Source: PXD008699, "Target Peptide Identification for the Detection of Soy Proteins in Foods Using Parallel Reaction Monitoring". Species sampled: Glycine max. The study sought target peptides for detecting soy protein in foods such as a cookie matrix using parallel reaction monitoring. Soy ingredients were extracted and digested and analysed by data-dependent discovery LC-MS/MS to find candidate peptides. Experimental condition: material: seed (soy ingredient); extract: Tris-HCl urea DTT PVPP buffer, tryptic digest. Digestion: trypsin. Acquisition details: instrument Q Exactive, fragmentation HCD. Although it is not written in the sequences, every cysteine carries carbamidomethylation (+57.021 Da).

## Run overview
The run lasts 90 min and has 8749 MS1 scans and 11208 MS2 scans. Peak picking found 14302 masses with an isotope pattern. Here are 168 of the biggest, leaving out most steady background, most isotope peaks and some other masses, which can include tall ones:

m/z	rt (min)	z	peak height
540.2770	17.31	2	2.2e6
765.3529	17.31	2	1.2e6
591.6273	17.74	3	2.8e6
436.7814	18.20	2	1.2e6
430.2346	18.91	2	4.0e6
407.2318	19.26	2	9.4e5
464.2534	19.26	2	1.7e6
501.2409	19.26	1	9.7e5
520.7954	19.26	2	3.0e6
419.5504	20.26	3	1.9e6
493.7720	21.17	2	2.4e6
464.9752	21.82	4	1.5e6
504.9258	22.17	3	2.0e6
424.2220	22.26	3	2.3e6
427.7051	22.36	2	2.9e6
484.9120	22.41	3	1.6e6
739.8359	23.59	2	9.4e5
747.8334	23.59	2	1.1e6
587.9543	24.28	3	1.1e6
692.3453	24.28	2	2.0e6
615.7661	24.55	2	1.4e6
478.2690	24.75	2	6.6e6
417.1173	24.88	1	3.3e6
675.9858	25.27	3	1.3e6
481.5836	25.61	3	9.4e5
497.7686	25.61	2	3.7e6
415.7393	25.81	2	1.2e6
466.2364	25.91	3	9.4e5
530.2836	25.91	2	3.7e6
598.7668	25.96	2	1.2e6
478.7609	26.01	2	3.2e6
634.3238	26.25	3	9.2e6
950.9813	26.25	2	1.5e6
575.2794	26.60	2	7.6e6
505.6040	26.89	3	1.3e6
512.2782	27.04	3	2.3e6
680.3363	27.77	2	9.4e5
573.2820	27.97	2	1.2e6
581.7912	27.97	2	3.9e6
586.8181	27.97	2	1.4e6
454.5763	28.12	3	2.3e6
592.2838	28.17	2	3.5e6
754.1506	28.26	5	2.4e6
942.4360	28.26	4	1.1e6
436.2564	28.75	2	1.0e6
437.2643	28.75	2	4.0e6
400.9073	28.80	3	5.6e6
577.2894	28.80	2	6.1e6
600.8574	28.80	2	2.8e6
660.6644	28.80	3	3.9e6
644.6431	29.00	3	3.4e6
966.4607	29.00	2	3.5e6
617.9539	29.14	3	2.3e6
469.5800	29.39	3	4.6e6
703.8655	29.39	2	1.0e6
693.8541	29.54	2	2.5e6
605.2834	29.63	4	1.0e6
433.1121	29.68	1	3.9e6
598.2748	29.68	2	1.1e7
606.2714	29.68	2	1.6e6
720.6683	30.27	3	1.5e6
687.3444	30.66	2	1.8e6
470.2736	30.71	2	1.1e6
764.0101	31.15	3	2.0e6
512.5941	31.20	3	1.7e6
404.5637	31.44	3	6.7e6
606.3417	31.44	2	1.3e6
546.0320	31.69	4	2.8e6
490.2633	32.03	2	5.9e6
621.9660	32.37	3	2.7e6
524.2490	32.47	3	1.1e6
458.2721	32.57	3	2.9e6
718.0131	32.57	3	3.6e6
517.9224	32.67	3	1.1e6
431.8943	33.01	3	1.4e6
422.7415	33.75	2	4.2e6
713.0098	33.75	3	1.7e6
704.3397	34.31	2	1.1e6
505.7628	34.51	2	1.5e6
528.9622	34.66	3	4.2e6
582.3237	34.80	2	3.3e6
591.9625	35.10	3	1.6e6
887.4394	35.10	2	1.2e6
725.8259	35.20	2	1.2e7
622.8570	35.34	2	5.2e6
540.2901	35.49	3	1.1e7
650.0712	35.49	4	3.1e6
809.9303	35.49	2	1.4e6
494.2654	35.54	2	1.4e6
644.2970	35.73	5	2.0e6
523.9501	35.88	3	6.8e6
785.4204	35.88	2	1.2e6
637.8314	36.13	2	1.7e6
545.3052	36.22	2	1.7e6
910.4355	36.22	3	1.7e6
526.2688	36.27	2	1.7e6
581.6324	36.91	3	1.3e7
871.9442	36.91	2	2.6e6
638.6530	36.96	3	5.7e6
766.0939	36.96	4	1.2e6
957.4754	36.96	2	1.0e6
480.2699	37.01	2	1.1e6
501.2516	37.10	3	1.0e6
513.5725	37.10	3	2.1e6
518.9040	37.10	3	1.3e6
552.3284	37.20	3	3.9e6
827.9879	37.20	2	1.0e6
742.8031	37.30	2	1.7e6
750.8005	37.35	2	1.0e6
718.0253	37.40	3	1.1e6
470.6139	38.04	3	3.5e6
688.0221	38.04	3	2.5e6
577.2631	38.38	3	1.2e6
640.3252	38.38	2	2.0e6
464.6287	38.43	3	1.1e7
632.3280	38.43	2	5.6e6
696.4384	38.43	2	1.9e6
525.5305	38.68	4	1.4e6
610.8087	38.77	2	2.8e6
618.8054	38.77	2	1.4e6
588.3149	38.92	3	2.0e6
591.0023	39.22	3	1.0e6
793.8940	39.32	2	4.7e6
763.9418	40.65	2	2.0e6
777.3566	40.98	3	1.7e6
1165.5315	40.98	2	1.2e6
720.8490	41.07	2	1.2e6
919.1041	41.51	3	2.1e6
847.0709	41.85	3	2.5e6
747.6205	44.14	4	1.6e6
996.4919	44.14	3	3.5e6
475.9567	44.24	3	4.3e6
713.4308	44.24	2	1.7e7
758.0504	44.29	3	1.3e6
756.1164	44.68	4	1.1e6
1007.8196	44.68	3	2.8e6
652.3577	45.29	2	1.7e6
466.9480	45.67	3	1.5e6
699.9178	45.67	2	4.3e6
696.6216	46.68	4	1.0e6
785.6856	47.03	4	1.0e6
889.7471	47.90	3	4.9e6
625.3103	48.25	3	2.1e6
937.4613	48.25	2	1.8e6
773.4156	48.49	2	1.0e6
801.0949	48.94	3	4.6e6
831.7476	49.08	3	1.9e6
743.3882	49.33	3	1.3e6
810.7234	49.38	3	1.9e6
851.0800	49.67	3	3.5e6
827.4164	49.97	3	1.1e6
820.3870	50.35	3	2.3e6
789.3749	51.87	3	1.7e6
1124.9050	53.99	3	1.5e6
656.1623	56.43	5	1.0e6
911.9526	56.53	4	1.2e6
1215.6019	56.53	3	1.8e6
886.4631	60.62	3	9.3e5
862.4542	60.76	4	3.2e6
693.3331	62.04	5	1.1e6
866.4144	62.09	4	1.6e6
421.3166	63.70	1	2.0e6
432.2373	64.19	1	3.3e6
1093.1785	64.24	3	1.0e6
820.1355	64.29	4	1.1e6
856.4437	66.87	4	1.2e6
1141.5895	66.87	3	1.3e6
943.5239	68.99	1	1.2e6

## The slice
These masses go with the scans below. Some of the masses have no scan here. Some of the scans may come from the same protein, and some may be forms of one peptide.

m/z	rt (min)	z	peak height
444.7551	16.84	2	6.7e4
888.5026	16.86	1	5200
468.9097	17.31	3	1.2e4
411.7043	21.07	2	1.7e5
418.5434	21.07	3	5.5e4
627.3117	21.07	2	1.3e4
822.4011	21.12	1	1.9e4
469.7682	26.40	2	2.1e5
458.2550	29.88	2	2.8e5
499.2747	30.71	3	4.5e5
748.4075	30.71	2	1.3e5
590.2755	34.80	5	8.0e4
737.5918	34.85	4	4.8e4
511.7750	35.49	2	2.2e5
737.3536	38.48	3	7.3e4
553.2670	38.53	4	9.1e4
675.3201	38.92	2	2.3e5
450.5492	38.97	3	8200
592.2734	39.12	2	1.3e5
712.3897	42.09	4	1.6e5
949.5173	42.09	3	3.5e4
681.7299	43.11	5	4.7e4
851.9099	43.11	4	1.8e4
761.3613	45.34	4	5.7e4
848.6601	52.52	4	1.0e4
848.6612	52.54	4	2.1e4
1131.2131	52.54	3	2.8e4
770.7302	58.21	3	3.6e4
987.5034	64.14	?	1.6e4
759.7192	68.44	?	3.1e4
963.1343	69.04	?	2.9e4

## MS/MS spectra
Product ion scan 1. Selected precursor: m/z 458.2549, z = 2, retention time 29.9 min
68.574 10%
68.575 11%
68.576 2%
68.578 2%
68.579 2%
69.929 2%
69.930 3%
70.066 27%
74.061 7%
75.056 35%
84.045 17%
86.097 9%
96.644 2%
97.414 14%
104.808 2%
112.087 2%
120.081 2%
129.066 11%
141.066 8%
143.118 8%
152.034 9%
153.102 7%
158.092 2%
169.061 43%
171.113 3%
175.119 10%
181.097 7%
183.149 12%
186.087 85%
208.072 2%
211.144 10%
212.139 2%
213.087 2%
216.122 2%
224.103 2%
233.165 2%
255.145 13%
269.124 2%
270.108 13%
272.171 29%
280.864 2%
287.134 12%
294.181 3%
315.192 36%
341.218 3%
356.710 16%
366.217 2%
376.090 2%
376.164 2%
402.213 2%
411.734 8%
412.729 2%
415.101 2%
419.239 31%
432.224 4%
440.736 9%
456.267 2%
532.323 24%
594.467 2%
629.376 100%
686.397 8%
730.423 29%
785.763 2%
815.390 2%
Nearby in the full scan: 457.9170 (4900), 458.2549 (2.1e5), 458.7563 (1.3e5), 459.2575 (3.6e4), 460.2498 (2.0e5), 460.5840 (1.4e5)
Fragment ions:
- 70.07: Imm-P
- 74.06: Imm-T
- 84.05: Imm-Q-NH3
- 86.10: Imm-L/I
- 112.09: Imm-R-NH3
- 120.08: Imm-F
- 158.09: a2
- 169.06: b2-NH3
- 175.12: y1
- 183.15: int. PL-CO
- 186.09: b2
- 211.14: int. PL
- 255.15: y2-NH3
- 269.12: b3-H2O
- 270.11: b3-NH3
- 272.17: y2
- 287.13: b3
- 315.19: y5++
- 356.71: y6-H2O++
- 402.21: y3-NH3
- 419.24: y3
- 532.32: y4
- 629.38: y5
- 730.42: y6
ID: GQTPLFPR
Conf.: 0.99

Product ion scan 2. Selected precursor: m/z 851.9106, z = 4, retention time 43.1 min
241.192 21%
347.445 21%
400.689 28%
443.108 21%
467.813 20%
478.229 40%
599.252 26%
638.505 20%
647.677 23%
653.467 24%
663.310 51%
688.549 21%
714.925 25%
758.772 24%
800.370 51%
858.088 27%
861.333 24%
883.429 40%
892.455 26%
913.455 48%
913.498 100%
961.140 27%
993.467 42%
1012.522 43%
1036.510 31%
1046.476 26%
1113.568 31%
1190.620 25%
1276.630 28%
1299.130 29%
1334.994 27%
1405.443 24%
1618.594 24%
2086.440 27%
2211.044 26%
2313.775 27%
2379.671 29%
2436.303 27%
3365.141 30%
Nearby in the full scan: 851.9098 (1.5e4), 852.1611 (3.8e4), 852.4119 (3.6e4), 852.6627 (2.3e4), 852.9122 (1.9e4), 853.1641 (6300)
Fragment ions:
- 400.69: y7++
- 478.23: b4
- 663.31: b6
- 800.37: y7
- 883.43: b16++
- 913.46: y8
- 993.47: y18++
- 1012.52: y9
- 1036.51: b9
- 1113.57: y10
- 1276.63: y11
ID: FSKN(deam)GQPIYHFVGTSTFSEYTVLHEGCVAK
Conf.: 0.85

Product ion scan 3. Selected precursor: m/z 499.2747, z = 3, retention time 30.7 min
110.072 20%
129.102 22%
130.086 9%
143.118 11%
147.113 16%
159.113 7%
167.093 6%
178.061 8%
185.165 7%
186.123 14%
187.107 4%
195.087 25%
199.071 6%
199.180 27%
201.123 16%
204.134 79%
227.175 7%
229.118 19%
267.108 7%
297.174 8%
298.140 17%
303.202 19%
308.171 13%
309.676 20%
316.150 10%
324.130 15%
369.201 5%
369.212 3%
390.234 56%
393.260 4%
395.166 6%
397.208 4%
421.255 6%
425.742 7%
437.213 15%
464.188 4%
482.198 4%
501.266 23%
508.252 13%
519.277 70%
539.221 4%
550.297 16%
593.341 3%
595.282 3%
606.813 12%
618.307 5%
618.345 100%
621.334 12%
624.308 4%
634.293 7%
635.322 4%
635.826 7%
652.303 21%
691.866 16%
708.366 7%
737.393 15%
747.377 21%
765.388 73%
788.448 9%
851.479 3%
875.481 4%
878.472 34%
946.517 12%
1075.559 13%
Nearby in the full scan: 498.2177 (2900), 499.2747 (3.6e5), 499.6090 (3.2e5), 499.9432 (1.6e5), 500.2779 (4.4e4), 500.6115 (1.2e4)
Fragment ions:
- 110.07: Imm-H
- 129.10: y1-H2O
- 130.09: y1-NH3
- 147.11: y1
- 167.09: int. GH-CO
- 186.12: y2-H2O
- 187.11: y2-NH3
- 195.09: int. GH
- 199.18: a2
- 201.12: int. VE-CO
- 204.13: y2
- 227.18: b2
- 229.12: int. VE
- 267.11: int. HE
- 298.14: int. VES-H2O
- 303.20: y3
- 308.17: int. LGH
- 309.68: y6++
- 316.15: int. VES
- 324.13: int. GHE
- 390.23: y4
- 393.26: a4
- 395.17: int. GHEA
- 421.26: b4
- 437.21: int. LGHE
- 501.27: y5-H2O
- 519.28: y5
- 550.30: b5
- 593.34: a6
- 606.81: y12++
- 618.35: y6
- 621.33: b6
- 635.32: y13++
- 691.87: y14++
- 708.37: b7
- 737.39: a8
- 747.38: b8-H2O
- 765.39: b8
- 788.45: y8
- 875.48: y9
- 878.47: b9
- 946.52: y10
- 1075.56: y11
ID: ILGHEASGIVESVGK
Conf.: 0.99

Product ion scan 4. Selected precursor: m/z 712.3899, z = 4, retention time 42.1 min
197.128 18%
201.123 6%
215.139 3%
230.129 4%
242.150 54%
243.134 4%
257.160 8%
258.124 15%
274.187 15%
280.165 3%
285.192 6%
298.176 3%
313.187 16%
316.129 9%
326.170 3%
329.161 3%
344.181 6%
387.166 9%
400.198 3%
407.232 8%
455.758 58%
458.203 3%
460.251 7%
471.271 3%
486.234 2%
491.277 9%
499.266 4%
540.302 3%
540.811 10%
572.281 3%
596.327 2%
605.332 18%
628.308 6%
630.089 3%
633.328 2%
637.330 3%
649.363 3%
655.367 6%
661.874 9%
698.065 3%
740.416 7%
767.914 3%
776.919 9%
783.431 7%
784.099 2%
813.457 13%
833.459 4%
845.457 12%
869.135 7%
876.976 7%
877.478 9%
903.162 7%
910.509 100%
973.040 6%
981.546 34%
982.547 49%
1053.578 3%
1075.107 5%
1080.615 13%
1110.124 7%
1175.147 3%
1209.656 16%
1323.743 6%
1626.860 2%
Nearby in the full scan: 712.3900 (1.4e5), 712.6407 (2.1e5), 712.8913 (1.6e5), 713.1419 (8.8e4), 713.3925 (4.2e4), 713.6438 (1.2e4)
Fragment ions:
- 197.13: int. TI-H2O
- 201.12: int. LS
- 215.14: int. TI
- 230.13: int. AW-CO
- 242.15: b3
- 243.13: int. IE
- 257.16: y2-NH3
- 258.12: int. AW
- 274.19: y2
- 280.17: int. PLS-H2O
- 285.19: a4
- 298.18: int. PLS
- 313.19: b4
- 316.13: int. WE
- 326.17: int. IET-H2O
- 344.18: int. IET
- 387.17: int. AWE
- 407.23: y7++
- 455.76: y8++
- 458.20: int. AWEA
- 460.25: y4
- 471.27: a5
- 486.23: int. VAWE
- 491.28: y9++
- 499.27: b5
- 540.30: int. PLSIE
- 540.81: y10++
- 596.33: y11-H2O++
- 605.33: y11++
- 628.31: b6
- 637.33: int. PPQKGE
- 661.87: y12++
- 740.42: y21+++
- 767.91: y14-H2O++
- 776.92: y14++
- 783.43: y22+++
- 813.46: y7
- 833.46: y15++
- 845.46: y23+++
- 869.14: y24+++
- 876.98: y16++
- 877.48: y16++ iso1
- 910.51: y8
- 973.04: y18-H2O++
- 981.55: y9
- 1080.62: y10
- 1110.12: y21++
- 1209.66: y11
ID: AAVAWEAGKPLSIETIEVAPPQKGEVR
Conf.: 0.99

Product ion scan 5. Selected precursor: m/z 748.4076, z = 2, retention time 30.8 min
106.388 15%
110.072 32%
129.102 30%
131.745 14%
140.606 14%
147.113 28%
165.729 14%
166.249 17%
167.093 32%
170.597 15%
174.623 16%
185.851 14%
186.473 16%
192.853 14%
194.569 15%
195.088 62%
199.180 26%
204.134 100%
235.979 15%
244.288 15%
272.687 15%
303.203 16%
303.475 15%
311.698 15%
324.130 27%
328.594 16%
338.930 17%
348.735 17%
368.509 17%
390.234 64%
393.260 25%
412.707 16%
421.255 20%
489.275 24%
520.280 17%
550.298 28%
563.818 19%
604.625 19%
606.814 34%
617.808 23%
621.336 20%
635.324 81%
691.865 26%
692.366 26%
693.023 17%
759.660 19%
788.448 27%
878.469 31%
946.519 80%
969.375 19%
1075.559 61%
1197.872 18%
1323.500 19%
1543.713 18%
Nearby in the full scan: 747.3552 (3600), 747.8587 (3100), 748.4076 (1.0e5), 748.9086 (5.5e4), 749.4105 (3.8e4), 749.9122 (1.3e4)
Same neutral mass as scan 3, at another charge and at about the same time. Shared peaks include scan 3's y3, y4, y8, y10, y11, y12++, y13++ and y14++.
Fragment ions:
- 110.07: Imm-H
- 129.10: y1-H2O
- 147.11: y1
- 167.09: int. GH-CO
- 195.09: int. GH
- 199.18: a2
- 204.13: y2
- 303.20: y3
- 324.13: int. GHE
- 390.23: y4
- 393.26: a4
- 421.26: b4
- 489.28: b10++
- 550.30: b5
- 606.81: y12++
- 621.34: b6
- 635.32: y13++
- 691.87: y14++
- 692.37: y14++ iso1
- 788.45: y8
- 878.47: b9
- 946.52: y10
- 1075.56: y11
ID: ILGHEASGIVESVGK
Conf.: 0.99

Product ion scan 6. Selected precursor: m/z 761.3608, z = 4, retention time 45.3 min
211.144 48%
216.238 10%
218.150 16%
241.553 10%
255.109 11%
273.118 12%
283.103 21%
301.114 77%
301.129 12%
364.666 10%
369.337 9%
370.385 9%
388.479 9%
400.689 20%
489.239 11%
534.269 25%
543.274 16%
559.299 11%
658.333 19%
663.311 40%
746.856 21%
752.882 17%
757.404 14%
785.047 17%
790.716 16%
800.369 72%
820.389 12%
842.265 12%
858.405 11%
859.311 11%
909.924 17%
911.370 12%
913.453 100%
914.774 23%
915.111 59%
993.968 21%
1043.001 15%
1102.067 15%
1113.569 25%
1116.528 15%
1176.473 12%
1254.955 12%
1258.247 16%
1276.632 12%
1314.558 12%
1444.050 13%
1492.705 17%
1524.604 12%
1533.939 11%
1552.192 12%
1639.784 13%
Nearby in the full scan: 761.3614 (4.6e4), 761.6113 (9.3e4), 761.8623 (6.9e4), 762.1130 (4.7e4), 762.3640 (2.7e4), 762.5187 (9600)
Against scan 2, this peptide measures about 362.20 Da lighter. Shared peaks include scan 2's y7, y7++, y8, y10 and y11. Moved by the same mass: scan 2's b6 to 301.11 (b3 here).
Fragment ions:
- 211.14: int. PI
- 218.15: y2
- 273.12: a3
- 283.10: b3-H2O
- 301.11: b3
- 301.13: int. YH
- 400.69: y7++
- 534.27: y5
- 658.33: int. PIYHF
- 663.31: y6
- 746.86: y13++
- 757.40: int. PIYHFV
- 800.37: y7
- 820.39: y14++
- 913.45: y8
- 914.77: y24+++
- 915.11: y24+++ iso1
- 1043.00: y19++
- 1113.57: y10
- 1116.53: y20++
- 1276.63: y11
- 1492.71: y13
- 1639.78: y14
ID: N(deam)GQPIYHFVGTSTFSEYTVLHEGCVAK
Conf.: 0.85
Also possible: NGQ(deam)PIYHFVGTSTFSEYTVLHEGCVAK (confidence 0.05)

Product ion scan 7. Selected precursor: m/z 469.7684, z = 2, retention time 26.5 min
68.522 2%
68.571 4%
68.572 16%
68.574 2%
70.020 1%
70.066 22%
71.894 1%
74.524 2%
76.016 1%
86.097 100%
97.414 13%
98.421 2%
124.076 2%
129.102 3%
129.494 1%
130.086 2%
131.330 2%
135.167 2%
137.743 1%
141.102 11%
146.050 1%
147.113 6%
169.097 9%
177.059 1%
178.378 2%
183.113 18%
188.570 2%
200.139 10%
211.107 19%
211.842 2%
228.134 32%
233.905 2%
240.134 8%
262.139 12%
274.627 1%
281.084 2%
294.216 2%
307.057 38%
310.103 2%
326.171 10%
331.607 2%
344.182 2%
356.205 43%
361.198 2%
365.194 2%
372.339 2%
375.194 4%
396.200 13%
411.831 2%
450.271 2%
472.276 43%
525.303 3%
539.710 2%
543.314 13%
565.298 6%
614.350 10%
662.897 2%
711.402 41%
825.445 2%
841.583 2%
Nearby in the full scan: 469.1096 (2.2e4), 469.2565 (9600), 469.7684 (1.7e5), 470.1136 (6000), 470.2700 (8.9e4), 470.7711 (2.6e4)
Fragment ions:
- 70.07: Imm-P
- 86.10: Imm-L/I
- 129.10: y1-H2O
- 130.09: y1-NH3
- 141.10: int. PA-CO
- 147.11: y1
- 169.10: int. PA
- 200.14: a2
- 211.11: b2-NH3
- 228.13: b2
- 240.13: int. PAA
- 262.14: y2
- 326.17: int. PLD
- 356.21: y7++
- 450.27: int. PAAPL
- 472.28: y4
- 525.30: y5-H2O
- 543.31: y5
- 565.30: int. PAAPLD
- 614.35: y6
- 711.40: y7
- 825.45: y8
ID: INPAAPLDK
Conf.: 0.99

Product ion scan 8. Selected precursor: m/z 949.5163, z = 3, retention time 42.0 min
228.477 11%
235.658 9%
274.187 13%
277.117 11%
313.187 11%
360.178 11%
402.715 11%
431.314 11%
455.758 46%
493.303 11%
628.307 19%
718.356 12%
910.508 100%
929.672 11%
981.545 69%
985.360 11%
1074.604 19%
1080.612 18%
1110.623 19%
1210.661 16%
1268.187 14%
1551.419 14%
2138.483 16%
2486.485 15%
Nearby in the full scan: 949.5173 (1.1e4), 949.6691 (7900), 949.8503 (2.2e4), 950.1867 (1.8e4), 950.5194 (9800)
The same neutral mass as scan 4, at another charge and at about the same time. Shared peaks include that scan's b4, b6, y2, y8, y8++, y9 and y10.
Fragment ions:
- 274.19: y2
- 313.19: b4
- 455.76: y8++
- 628.31: b6
- 910.51: y8
- 981.55: y9
- 1074.60: y20++
- 1080.61: y10
ID: AAVAWEAGKPLSIETIEVAPPQKGEVR
Conf.: 0.90

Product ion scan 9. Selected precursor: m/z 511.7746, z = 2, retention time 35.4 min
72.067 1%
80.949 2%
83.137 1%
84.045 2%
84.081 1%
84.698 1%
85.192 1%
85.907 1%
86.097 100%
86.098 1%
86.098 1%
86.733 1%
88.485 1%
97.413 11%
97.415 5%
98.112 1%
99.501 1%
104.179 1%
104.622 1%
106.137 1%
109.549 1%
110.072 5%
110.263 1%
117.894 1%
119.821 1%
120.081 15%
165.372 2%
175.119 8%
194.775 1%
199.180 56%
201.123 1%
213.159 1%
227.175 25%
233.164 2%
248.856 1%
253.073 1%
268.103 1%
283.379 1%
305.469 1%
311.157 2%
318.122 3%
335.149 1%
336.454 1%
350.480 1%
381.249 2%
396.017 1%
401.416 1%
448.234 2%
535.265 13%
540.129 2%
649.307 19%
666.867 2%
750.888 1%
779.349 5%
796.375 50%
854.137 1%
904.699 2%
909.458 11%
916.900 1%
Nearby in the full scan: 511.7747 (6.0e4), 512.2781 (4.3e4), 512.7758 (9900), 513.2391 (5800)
Fragment ions:
- 86.10: Imm-L/I
- 120.08: Imm-F
- 175.12: y1
- 199.18: a2
- 201.12: int. SL
- 227.18: b2
- 318.12: y2-NH3
- 335.15: y2
- 448.23: y3
- 535.27: y4
- 649.31: y5
- 779.35: y6-NH3
- 796.38: y6
- 909.46: y7
ID: ILFNSLCR
Conf.: 0.99

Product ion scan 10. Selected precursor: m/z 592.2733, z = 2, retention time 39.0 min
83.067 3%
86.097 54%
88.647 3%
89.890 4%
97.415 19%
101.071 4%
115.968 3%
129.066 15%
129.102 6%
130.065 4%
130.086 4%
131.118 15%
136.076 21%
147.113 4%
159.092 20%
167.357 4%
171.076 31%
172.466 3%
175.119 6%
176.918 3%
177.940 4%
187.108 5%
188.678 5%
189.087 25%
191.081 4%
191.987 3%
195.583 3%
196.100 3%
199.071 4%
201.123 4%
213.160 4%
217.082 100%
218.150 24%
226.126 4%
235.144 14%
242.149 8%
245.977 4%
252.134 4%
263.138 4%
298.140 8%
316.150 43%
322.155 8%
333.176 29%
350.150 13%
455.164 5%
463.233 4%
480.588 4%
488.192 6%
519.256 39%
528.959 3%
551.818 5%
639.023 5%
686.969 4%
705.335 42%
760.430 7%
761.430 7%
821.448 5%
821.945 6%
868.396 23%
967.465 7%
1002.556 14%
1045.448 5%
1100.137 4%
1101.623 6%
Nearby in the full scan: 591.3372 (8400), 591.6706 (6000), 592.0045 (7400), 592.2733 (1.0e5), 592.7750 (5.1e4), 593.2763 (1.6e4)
Fragment ions:
- 129.10: y1-H2O
- 130.09: y1-NH3
- 136.08: Imm-Y
- 147.11: y1
- 159.09: Imm-W
- 189.09: a2
- 199.07: b2-H2O
- 201.12: y2-NH3
- 217.08: b2
- 218.15: y2
- 235.14: int. VY-CO
- 263.14: int. VY
- 298.14: b3-H2O
- 316.15: b3
- 322.16: int. YW-CO
- 333.18: y3
- 350.15: int. YW
- 488.19: int. WWD
- 519.26: y4
- 705.34: y5
- 868.40: y6
- 967.47: y7
ID: TDVYWWDAK
Conf.: 0.99

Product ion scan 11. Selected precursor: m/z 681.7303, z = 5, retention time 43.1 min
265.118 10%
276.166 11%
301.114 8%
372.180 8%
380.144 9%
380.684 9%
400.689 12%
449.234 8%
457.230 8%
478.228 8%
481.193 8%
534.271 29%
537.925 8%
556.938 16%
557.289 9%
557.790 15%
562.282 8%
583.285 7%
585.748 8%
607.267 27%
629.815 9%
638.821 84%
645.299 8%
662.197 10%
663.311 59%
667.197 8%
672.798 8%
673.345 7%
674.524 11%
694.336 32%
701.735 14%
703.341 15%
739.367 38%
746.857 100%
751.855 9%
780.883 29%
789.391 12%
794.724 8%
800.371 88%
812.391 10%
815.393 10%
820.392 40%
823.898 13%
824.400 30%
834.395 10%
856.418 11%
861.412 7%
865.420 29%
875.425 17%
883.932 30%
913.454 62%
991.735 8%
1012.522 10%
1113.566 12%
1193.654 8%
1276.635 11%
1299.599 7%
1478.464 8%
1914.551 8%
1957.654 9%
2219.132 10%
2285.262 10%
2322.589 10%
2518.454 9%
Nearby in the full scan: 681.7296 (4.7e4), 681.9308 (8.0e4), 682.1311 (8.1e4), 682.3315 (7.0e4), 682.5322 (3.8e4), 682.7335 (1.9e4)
The same neutral mass as scan 2, in a different charge state and at about the same time. The peaks in common include that scan's b4, b6, y7, y7++, y8, y9, y10 and y11.
Fragment ions:
- 265.12: int. YT
- 301.11: int. N(deam)GQ
- 380.14: int. SEY
- 380.68: b7++
- 400.69: y7++
- 457.23: y8++
- 478.23: b4
- 481.19: int. SEYT
- 534.27: y5
- 557.29: y10++
- 629.82: y11-H2O++
- 638.82: y11++
- 645.30: b6-H2O
- 663.31: b6
- 694.34: y12-H2O++
- 703.34: y12++
- 746.86: y13++
- 780.88: b14-NH3++
- 789.39: b14++
- 800.37: y7
- 820.39: y14++
- 823.90: b15-H2O++
- 856.42: b8-NH3
- 913.45: y8
- 1012.52: y9
- 1113.57: y10
- 1276.64: y11
ID: FSKN(deam)GQPIYHFVGTSTFSEYTVLHEGCVAK
Conf.: 0.80

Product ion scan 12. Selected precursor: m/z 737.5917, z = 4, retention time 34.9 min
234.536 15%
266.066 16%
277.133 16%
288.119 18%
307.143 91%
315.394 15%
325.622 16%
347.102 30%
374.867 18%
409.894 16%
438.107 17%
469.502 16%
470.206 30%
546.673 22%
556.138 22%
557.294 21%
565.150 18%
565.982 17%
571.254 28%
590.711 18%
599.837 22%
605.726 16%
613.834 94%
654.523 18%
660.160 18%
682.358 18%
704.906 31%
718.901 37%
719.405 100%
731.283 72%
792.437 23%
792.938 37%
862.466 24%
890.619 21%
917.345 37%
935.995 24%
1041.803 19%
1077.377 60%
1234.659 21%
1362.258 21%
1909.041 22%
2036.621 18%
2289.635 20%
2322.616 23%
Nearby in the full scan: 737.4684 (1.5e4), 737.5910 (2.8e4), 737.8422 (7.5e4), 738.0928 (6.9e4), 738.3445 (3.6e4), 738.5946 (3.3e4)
Fragment ions:
- 288.12: int. TGE
- 307.14: y2
- 347.10: int. GEC
- 470.21: y3
- 557.29: b11++
- 571.25: y4
- 613.83: b12++
- 718.90: b14++
- 731.28: y5
- 792.44: b15++
- 792.94: b15++ iso1
- 862.47: b17-H2O++
- 917.35: y7
- 936.00: b18++
- 1077.38: y8
ID: GVTHLKPGDHALPIFTGECGECTYCK
Conf.: 0.90

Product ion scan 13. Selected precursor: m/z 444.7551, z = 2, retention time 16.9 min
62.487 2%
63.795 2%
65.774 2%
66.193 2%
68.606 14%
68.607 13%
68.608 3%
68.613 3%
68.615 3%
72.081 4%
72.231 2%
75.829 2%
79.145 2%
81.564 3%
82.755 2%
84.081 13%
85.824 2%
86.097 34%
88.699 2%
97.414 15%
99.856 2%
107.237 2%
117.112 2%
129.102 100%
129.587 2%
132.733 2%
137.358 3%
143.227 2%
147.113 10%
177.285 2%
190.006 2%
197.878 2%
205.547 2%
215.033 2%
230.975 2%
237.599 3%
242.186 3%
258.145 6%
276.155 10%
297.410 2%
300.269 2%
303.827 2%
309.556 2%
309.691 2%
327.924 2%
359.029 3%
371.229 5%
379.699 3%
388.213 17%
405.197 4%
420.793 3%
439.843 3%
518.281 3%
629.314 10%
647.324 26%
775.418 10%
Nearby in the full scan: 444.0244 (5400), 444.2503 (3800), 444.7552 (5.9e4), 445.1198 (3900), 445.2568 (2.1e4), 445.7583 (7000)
Fragment ions:
- 84.08: Imm-K-NH3
- 86.10: Imm-L/I
- 129.10: y1-H2O
- 147.11: y1
- 242.19: b2
- 258.15: y2-H2O
- 276.16: y2
- 371.23: b3
- 379.70: y6-NH3++
- 388.21: y6++
- 405.20: y3
- 518.28: y4
- 629.31: y5-H2O
- 647.32: y5
- 775.42: y6
ID: LKEIEEK
Conf.: 0.90

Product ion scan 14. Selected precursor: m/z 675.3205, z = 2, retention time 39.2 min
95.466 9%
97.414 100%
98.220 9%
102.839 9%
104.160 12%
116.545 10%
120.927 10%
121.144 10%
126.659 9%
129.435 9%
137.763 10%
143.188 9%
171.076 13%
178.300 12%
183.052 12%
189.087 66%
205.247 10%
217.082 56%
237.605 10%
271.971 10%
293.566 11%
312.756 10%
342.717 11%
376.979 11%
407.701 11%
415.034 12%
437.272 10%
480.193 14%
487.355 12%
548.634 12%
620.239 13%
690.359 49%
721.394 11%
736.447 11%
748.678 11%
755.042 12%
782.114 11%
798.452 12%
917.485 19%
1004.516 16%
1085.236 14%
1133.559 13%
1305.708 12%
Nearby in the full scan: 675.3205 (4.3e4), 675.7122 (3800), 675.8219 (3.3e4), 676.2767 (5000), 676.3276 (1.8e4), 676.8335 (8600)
Fragment ions:
- 189.09: a2
- 217.08: b2
- 690.36: y5
- 917.49: y7
- 1004.52: y8
- 1133.56: y9
ID: SEESNLCELLR
Conf.: 0.90

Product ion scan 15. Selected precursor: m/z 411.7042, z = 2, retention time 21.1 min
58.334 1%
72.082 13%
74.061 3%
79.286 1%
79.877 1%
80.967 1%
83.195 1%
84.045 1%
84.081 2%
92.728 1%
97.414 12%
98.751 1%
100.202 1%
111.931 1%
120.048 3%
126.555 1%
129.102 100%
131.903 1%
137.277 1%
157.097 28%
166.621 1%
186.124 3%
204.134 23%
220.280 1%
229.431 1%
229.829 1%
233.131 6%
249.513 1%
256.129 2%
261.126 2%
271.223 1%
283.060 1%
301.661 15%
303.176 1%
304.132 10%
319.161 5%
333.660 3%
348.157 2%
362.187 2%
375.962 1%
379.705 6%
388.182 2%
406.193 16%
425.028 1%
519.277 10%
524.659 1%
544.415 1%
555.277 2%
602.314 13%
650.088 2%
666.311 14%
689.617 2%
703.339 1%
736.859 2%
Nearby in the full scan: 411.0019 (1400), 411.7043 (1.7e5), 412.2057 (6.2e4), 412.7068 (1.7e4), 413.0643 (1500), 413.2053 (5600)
Fragment ions:
- 72.08: Imm-V
- 84.08: Imm-K-NH3
- 129.10: a2
- 157.10: b2
- 186.12: y2-H2O
- 204.13: y2
- 233.13: int. M(ox)L-CO
- 261.13: int. M(ox)L
- 301.66: y6-CH4SO++
- 304.13: b3
- 319.16: y3
- 333.66: y6++
- 348.16: int. M(ox)LS
- 379.71: parent-CH4SO++
- 388.18: y4-H2O
- 406.19: y4
- 519.28: y5
- 555.28: b6-CH4SO
- 602.31: y6-CH4SO
- 666.31: y6
ID: GVM(ox)LSDGK
Conf.: 0.99

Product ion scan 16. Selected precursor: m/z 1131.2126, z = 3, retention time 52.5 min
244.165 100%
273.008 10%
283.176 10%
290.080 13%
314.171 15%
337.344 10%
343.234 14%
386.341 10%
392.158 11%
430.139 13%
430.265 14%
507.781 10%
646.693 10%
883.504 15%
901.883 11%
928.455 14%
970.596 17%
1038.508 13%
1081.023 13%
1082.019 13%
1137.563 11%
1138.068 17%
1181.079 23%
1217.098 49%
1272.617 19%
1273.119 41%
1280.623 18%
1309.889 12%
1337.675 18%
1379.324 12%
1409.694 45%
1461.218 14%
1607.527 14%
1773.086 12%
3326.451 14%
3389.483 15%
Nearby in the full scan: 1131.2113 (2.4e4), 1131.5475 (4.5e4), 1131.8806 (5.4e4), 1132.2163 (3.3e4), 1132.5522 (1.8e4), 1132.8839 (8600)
Fragment ions:
- 244.17: y2
- 314.17: b3
- 343.23: y3
- 430.27: y4
- 928.46: y17++
- 970.60: y10
- 1081.02: y20++
- 1137.56: y21++
- 1138.07: y21++ iso1
- 1181.08: y22++
- 1280.62: y24++
ID: AIECTGSIQASISAFECTHDGWGTAVLVSVPK
Conf.: 0.90

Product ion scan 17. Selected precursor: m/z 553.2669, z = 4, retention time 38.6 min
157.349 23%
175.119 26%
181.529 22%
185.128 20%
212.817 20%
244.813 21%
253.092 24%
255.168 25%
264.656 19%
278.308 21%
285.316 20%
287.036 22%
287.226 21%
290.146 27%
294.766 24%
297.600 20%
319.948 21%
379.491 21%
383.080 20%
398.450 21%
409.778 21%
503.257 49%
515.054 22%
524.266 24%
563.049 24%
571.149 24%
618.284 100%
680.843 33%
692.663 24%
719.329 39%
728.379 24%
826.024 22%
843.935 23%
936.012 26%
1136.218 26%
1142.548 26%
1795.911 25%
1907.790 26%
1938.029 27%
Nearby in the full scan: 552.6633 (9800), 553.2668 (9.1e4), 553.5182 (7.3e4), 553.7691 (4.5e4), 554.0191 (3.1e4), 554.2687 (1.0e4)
Fragment ions:
- 175.12: y1
- 253.09: b2
- 290.15: y2
- 503.26: y5
- 524.27: b9++
- 618.28: y6
- 680.84: b12++
- 719.33: y7
ID: DHNKPVQEVIAEMTN(deam)GGVDR
Conf.: 0.90

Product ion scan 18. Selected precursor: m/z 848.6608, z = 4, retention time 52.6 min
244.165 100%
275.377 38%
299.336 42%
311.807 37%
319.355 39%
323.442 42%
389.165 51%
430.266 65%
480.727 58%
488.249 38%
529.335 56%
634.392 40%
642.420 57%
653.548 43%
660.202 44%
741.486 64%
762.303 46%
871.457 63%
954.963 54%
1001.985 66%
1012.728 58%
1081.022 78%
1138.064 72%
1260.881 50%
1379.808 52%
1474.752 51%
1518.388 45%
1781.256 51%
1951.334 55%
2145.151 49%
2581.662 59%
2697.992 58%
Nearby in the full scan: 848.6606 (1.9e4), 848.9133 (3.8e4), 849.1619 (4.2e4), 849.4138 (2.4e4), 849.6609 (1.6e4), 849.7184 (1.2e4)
Same neutral mass as scan 16, at another charge and at about the same time. Recurring here: scan 16's y2, y4 and y20++.
Fragment ions:
- 244.17: y2
- 430.27: y4
- 529.34: y5
- 642.42: y6
- 741.49: y7
- 1001.99: y18++
- 1081.02: y20++
ID: AIECTGSIQASISAFECTHDGWGTAVLVSVPK
Conf.: 0.60

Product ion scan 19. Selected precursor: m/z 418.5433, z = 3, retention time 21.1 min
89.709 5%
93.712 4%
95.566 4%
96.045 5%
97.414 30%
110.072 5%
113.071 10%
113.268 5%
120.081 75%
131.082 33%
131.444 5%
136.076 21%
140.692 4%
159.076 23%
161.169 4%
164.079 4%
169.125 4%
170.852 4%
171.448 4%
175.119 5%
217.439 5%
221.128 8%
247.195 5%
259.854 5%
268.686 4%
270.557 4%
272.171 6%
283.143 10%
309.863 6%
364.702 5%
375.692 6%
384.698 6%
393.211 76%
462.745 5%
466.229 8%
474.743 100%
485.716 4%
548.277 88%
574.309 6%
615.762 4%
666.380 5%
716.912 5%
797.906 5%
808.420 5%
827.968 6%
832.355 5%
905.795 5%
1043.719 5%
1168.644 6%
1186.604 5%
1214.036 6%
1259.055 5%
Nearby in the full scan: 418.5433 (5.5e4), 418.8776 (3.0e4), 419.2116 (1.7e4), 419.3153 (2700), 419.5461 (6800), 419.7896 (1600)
Fragment ions:
- 110.07: Imm-H
- 120.08: Imm-F
- 131.08: a2
- 136.08: Imm-Y
- 159.08: b2
- 175.12: y1
- 272.17: y2
- 364.70: y5++
- 384.70: y6-NH3++
- 393.21: y6++
- 466.23: y7-NH3++
- 474.74: y7++
- 548.28: y8++
- 574.31: y4-NH3
ID: GTFYGHYRPR
Conf.: 0.99

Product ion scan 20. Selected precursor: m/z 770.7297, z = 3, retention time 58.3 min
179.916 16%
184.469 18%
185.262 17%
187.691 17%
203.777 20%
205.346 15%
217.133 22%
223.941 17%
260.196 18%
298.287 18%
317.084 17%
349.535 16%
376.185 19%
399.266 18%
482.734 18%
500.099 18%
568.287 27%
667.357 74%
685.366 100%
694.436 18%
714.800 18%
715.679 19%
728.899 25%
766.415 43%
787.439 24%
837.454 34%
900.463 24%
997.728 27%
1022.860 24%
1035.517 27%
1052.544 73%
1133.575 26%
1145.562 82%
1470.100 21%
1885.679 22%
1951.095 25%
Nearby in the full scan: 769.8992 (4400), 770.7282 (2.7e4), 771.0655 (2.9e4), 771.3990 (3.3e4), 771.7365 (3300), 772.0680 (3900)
Fragment ions:
- 260.20: y2
- 376.19: int. FDL
- 568.29: b5-H2O
- 667.36: b6-H2O
- 685.37: b6
- 766.42: y6
- 837.45: y7
- 1035.52: y9-NH3
- 1052.54: y9
- 1145.56: b10
ID: FITHSVPFSEINTAFDLMLK
Conf.: 0.90

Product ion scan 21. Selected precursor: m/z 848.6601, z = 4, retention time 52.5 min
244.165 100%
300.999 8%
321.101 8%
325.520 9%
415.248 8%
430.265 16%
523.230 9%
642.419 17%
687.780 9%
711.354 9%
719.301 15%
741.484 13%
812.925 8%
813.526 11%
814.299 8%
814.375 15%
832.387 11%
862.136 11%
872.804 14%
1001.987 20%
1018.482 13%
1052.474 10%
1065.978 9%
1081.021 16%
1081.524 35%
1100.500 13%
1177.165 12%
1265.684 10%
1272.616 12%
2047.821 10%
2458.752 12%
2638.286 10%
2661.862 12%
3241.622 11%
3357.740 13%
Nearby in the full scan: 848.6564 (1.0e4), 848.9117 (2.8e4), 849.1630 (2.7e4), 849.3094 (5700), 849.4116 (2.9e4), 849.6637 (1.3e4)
Same neutral mass as scan 16, in a different charge state and at about the same time. The peaks in common include that scan's y2, y4 and y20++.
Fragment ions:
- 244.17: y2
- 430.27: y4
- 642.42: y6
- 719.30: b7
- 741.48: y7
- 814.38: b8-H2O
- 832.39: b8
- 1001.99: y18++
- 1081.02: y20++
- 1081.52: y20++ iso1
- 1100.50: b11-H2O
ID: AIECTGSIQASISAFECTHDGWGTAVLVSVPK
Conf.: 0.90

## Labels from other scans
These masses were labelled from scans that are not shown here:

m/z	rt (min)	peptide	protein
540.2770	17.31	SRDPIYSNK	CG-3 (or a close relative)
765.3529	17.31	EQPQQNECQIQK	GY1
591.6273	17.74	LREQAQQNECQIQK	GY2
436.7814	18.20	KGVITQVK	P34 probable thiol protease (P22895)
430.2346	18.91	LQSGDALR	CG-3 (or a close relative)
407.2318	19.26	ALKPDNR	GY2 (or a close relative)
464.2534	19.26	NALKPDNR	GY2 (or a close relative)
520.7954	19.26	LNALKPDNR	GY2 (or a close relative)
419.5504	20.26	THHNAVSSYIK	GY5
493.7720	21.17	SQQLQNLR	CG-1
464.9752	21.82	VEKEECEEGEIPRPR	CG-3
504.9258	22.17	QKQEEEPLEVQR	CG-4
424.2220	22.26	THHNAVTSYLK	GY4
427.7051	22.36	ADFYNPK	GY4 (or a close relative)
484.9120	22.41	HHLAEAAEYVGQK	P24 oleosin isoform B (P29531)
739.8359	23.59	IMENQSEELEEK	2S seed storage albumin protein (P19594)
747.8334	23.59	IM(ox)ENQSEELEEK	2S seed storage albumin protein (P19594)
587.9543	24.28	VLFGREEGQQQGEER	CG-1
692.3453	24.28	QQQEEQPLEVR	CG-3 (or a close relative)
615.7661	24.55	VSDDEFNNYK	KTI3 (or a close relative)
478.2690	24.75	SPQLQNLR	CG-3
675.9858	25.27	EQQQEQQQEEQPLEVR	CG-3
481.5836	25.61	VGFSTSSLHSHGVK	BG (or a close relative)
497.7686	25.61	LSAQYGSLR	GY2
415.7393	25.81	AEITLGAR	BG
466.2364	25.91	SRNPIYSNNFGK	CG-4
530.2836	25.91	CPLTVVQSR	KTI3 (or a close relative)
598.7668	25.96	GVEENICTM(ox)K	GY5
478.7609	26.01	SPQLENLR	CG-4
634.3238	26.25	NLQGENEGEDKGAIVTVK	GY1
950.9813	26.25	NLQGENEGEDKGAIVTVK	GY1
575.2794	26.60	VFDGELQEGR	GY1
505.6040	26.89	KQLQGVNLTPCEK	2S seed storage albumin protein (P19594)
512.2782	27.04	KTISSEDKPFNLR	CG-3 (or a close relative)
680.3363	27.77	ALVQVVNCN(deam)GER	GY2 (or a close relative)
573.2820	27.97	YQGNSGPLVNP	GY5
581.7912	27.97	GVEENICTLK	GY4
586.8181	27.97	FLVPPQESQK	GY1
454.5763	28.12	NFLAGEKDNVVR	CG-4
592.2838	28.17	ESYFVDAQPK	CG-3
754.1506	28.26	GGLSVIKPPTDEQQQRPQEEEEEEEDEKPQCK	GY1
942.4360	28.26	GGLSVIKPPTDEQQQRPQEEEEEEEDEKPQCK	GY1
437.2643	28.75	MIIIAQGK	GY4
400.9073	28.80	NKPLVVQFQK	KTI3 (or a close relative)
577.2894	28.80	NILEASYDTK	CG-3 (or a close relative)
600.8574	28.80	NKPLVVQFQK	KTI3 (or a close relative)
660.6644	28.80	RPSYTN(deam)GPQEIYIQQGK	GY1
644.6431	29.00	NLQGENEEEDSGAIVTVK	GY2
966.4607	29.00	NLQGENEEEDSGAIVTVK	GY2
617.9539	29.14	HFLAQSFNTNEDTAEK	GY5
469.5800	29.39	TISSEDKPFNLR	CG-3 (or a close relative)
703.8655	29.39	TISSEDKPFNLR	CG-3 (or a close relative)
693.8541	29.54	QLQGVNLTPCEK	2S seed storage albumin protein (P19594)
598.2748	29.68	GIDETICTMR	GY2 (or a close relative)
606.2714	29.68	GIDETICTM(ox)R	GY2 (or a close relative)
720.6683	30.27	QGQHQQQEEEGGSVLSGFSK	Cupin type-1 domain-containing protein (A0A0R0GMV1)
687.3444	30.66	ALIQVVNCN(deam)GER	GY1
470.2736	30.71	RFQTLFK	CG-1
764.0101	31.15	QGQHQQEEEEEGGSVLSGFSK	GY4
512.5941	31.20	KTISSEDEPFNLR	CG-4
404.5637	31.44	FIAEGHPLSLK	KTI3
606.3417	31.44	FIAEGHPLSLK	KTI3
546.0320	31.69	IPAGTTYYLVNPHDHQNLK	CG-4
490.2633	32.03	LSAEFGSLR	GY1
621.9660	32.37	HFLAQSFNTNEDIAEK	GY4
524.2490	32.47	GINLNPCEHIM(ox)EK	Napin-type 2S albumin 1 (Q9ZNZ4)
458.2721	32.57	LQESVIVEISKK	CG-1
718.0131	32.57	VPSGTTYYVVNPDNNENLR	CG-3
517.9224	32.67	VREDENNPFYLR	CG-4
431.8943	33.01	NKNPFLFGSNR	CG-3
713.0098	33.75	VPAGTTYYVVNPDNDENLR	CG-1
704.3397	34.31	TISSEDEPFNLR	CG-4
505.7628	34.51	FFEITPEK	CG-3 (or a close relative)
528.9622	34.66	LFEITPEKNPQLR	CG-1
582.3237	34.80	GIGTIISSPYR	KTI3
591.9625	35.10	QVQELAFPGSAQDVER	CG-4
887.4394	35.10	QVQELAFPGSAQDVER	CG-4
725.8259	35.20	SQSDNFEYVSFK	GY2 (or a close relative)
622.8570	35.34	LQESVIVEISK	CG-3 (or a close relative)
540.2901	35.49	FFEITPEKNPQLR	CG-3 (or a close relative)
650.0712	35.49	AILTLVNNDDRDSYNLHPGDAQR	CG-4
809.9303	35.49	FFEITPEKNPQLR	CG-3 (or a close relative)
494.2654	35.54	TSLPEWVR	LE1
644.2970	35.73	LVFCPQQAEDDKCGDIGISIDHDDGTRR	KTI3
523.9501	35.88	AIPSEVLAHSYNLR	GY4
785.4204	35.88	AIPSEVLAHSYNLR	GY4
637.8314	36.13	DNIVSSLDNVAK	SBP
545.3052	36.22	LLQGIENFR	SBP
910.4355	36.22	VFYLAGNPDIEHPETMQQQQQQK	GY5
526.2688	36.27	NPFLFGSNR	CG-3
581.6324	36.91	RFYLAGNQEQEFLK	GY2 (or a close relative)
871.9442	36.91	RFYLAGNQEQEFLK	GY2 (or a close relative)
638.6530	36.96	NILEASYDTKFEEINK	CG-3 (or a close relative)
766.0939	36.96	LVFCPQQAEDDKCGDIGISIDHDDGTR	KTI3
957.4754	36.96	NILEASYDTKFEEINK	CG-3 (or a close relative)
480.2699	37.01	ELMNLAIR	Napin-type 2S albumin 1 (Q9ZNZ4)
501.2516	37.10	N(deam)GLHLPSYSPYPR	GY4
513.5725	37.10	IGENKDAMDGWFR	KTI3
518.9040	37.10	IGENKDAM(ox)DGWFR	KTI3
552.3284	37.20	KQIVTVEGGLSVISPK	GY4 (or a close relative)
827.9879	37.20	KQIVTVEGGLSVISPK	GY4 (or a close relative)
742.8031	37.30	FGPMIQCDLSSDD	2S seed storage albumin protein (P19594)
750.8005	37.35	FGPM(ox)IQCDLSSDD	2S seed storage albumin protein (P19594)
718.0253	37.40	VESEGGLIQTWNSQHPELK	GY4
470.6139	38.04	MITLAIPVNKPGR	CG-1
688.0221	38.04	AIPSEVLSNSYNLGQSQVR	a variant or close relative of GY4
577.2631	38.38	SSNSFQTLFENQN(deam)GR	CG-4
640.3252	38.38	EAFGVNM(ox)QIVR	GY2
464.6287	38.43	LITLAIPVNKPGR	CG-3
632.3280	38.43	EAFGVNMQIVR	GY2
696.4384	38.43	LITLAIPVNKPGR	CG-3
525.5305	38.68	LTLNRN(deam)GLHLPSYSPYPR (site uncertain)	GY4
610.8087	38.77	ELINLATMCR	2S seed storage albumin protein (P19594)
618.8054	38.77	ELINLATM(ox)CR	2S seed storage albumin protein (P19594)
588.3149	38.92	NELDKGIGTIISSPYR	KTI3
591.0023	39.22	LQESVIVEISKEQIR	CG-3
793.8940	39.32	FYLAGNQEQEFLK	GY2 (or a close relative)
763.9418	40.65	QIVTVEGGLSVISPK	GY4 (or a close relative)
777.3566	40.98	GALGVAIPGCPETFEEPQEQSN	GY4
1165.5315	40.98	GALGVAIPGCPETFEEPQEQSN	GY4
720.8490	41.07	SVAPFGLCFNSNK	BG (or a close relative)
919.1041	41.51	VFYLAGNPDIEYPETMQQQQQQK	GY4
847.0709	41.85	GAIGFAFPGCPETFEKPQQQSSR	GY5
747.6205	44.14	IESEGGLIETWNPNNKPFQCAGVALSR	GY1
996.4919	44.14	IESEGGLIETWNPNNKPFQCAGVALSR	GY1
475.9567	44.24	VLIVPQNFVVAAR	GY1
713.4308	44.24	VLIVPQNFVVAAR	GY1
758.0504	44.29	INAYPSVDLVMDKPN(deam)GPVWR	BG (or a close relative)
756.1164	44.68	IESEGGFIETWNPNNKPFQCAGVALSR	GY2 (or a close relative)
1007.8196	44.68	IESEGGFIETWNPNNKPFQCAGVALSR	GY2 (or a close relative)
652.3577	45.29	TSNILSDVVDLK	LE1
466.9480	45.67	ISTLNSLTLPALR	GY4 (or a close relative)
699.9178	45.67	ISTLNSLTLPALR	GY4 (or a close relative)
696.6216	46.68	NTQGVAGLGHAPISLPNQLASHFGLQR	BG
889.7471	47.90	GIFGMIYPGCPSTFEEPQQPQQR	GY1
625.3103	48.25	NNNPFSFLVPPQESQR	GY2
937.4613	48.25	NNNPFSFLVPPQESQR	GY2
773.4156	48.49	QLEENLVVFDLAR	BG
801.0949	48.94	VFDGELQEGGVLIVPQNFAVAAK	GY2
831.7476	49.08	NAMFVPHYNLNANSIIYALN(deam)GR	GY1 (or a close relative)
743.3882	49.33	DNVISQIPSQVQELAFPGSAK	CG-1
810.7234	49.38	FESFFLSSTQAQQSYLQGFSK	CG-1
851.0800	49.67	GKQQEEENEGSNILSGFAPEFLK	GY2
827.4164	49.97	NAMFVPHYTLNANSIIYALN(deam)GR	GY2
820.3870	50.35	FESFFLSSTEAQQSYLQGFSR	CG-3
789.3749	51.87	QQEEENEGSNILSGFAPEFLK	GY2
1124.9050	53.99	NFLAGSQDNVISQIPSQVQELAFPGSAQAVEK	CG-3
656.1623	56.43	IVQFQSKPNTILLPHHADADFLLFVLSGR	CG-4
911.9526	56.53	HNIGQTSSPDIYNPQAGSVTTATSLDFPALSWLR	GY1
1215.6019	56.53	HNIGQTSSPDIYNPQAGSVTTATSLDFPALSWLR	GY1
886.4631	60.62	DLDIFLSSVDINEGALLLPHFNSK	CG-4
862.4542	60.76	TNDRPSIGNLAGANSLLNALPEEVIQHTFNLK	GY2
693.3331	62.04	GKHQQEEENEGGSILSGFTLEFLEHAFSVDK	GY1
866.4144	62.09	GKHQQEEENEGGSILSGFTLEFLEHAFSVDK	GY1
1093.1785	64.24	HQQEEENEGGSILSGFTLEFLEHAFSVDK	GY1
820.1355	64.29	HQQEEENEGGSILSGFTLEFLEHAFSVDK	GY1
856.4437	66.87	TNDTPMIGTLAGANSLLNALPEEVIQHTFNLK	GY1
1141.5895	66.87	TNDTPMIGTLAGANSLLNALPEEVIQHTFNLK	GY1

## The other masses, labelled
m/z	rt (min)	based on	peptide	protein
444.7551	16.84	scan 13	LKEIEEK	-
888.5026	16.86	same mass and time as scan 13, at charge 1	LKEIEEK	-
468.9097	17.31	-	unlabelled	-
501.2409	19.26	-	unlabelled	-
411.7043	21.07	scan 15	GVM(ox)LSDGK	alcohol dehydrogenase (A0A0R4J4U4)
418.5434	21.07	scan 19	GTFYGHYRPR	alcohol dehydrogenase (A0A0R4J4U4)
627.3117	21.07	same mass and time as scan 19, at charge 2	GTFYGHYRPR	alcohol dehydrogenase (A0A0R4J4U4)
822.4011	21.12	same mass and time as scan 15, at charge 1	GVM(ox)LSDGK	alcohol dehydrogenase (A0A0R4J4U4)
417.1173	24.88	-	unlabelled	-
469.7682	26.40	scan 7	INPAAPLDK	alcohol dehydrogenase (A0A0R4J4U4)
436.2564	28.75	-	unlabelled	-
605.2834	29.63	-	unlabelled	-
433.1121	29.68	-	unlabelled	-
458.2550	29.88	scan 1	GQTPLFPR	alcohol dehydrogenase (A0A0R4J4U4)
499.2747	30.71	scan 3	ILGHEASGIVESVGK	alcohol dehydrogenase (A0A0R4J4U4)
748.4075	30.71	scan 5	ILGHEASGIVESVGK	alcohol dehydrogenase (A0A0R4J4U4)
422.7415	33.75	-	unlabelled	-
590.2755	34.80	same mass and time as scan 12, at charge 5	GVTHLKPGDHALPIFTGECGECTYCK	alcohol dehydrogenase (A0A0R4J4U4)
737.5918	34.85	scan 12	GVTHLKPGDHALPIFTGECGECTYCK	alcohol dehydrogenase (A0A0R4J4U4)
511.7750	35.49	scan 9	ILFNSLCR	alcohol dehydrogenase (A0A0R4J4U4)
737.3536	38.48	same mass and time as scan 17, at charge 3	DHNKPVQEVIAEMTN(deam)GGVDR	alcohol dehydrogenase (A0A0R4J4U4)
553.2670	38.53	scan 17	DHNKPVQEVIAEMTN(deam)GGVDR	alcohol dehydrogenase (A0A0R4J4U4)
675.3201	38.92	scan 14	SEESNLCELLR	alcohol dehydrogenase (A0A0R4J4U4)
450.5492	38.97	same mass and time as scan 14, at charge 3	SEESNLCELLR	alcohol dehydrogenase (A0A0R4J4U4)
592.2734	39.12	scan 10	TDVYWWDAK	alcohol dehydrogenase (A0A0R4J4U4)
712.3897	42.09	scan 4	AAVAWEAGKPLSIETIEVAPPQKGEVR	alcohol dehydrogenase (A0A0R4J4U4)
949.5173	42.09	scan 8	AAVAWEAGKPLSIETIEVAPPQKGEVR	alcohol dehydrogenase (A0A0R4J4U4)
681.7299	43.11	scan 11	FSKN(deam)GQPIYHFVGTSTFSEYTVLHEGCVAK (uncertain)	alcohol dehydrogenase (A0A0R4J4U4), if the peptide is right
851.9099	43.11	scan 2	FSKN(deam)GQPIYHFVGTSTFSEYTVLHEGCVAK	alcohol dehydrogenase (A0A0R4J4U4)
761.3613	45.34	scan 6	N(deam)GQPIYHFVGTSTFSEYTVLHEGCVAK	alcohol dehydrogenase (A0A0R4J4U4)
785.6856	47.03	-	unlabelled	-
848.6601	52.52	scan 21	AIECTGSIQASISAFECTHDGWGTAVLVSVPK	alcohol dehydrogenase (A0A0R4J4U4)
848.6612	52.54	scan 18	AIECTGSIQASISAFECTHDGWGTAVLVSVPK (uncertain)	alcohol dehydrogenase (A0A0R4J4U4), if the peptide is right
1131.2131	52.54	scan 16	AIECTGSIQASISAFECTHDGWGTAVLVSVPK	alcohol dehydrogenase (A0A0R4J4U4)
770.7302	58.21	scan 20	FITHSVPFSEINTAFDLMLK	alcohol dehydrogenase (A0A0R4J4U4)
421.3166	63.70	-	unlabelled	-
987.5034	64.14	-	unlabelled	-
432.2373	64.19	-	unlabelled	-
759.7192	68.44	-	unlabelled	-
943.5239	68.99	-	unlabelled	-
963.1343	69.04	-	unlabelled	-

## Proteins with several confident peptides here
- Scans 1, 2, 3, 4, 5, 6, 7, 8, 9, 10, 12, 14, 15, 16, 17, 19, 20 and 21: 15 peptides of alcohol dehydrogenase (LOC100775490, A0A0R4J4U4). These scans cover residues 12-38, 41-117, 123-130, 133-171, 248-299, 319-328 and 348-367 of its 379 residues. Scans 11 and 18 may belong here too.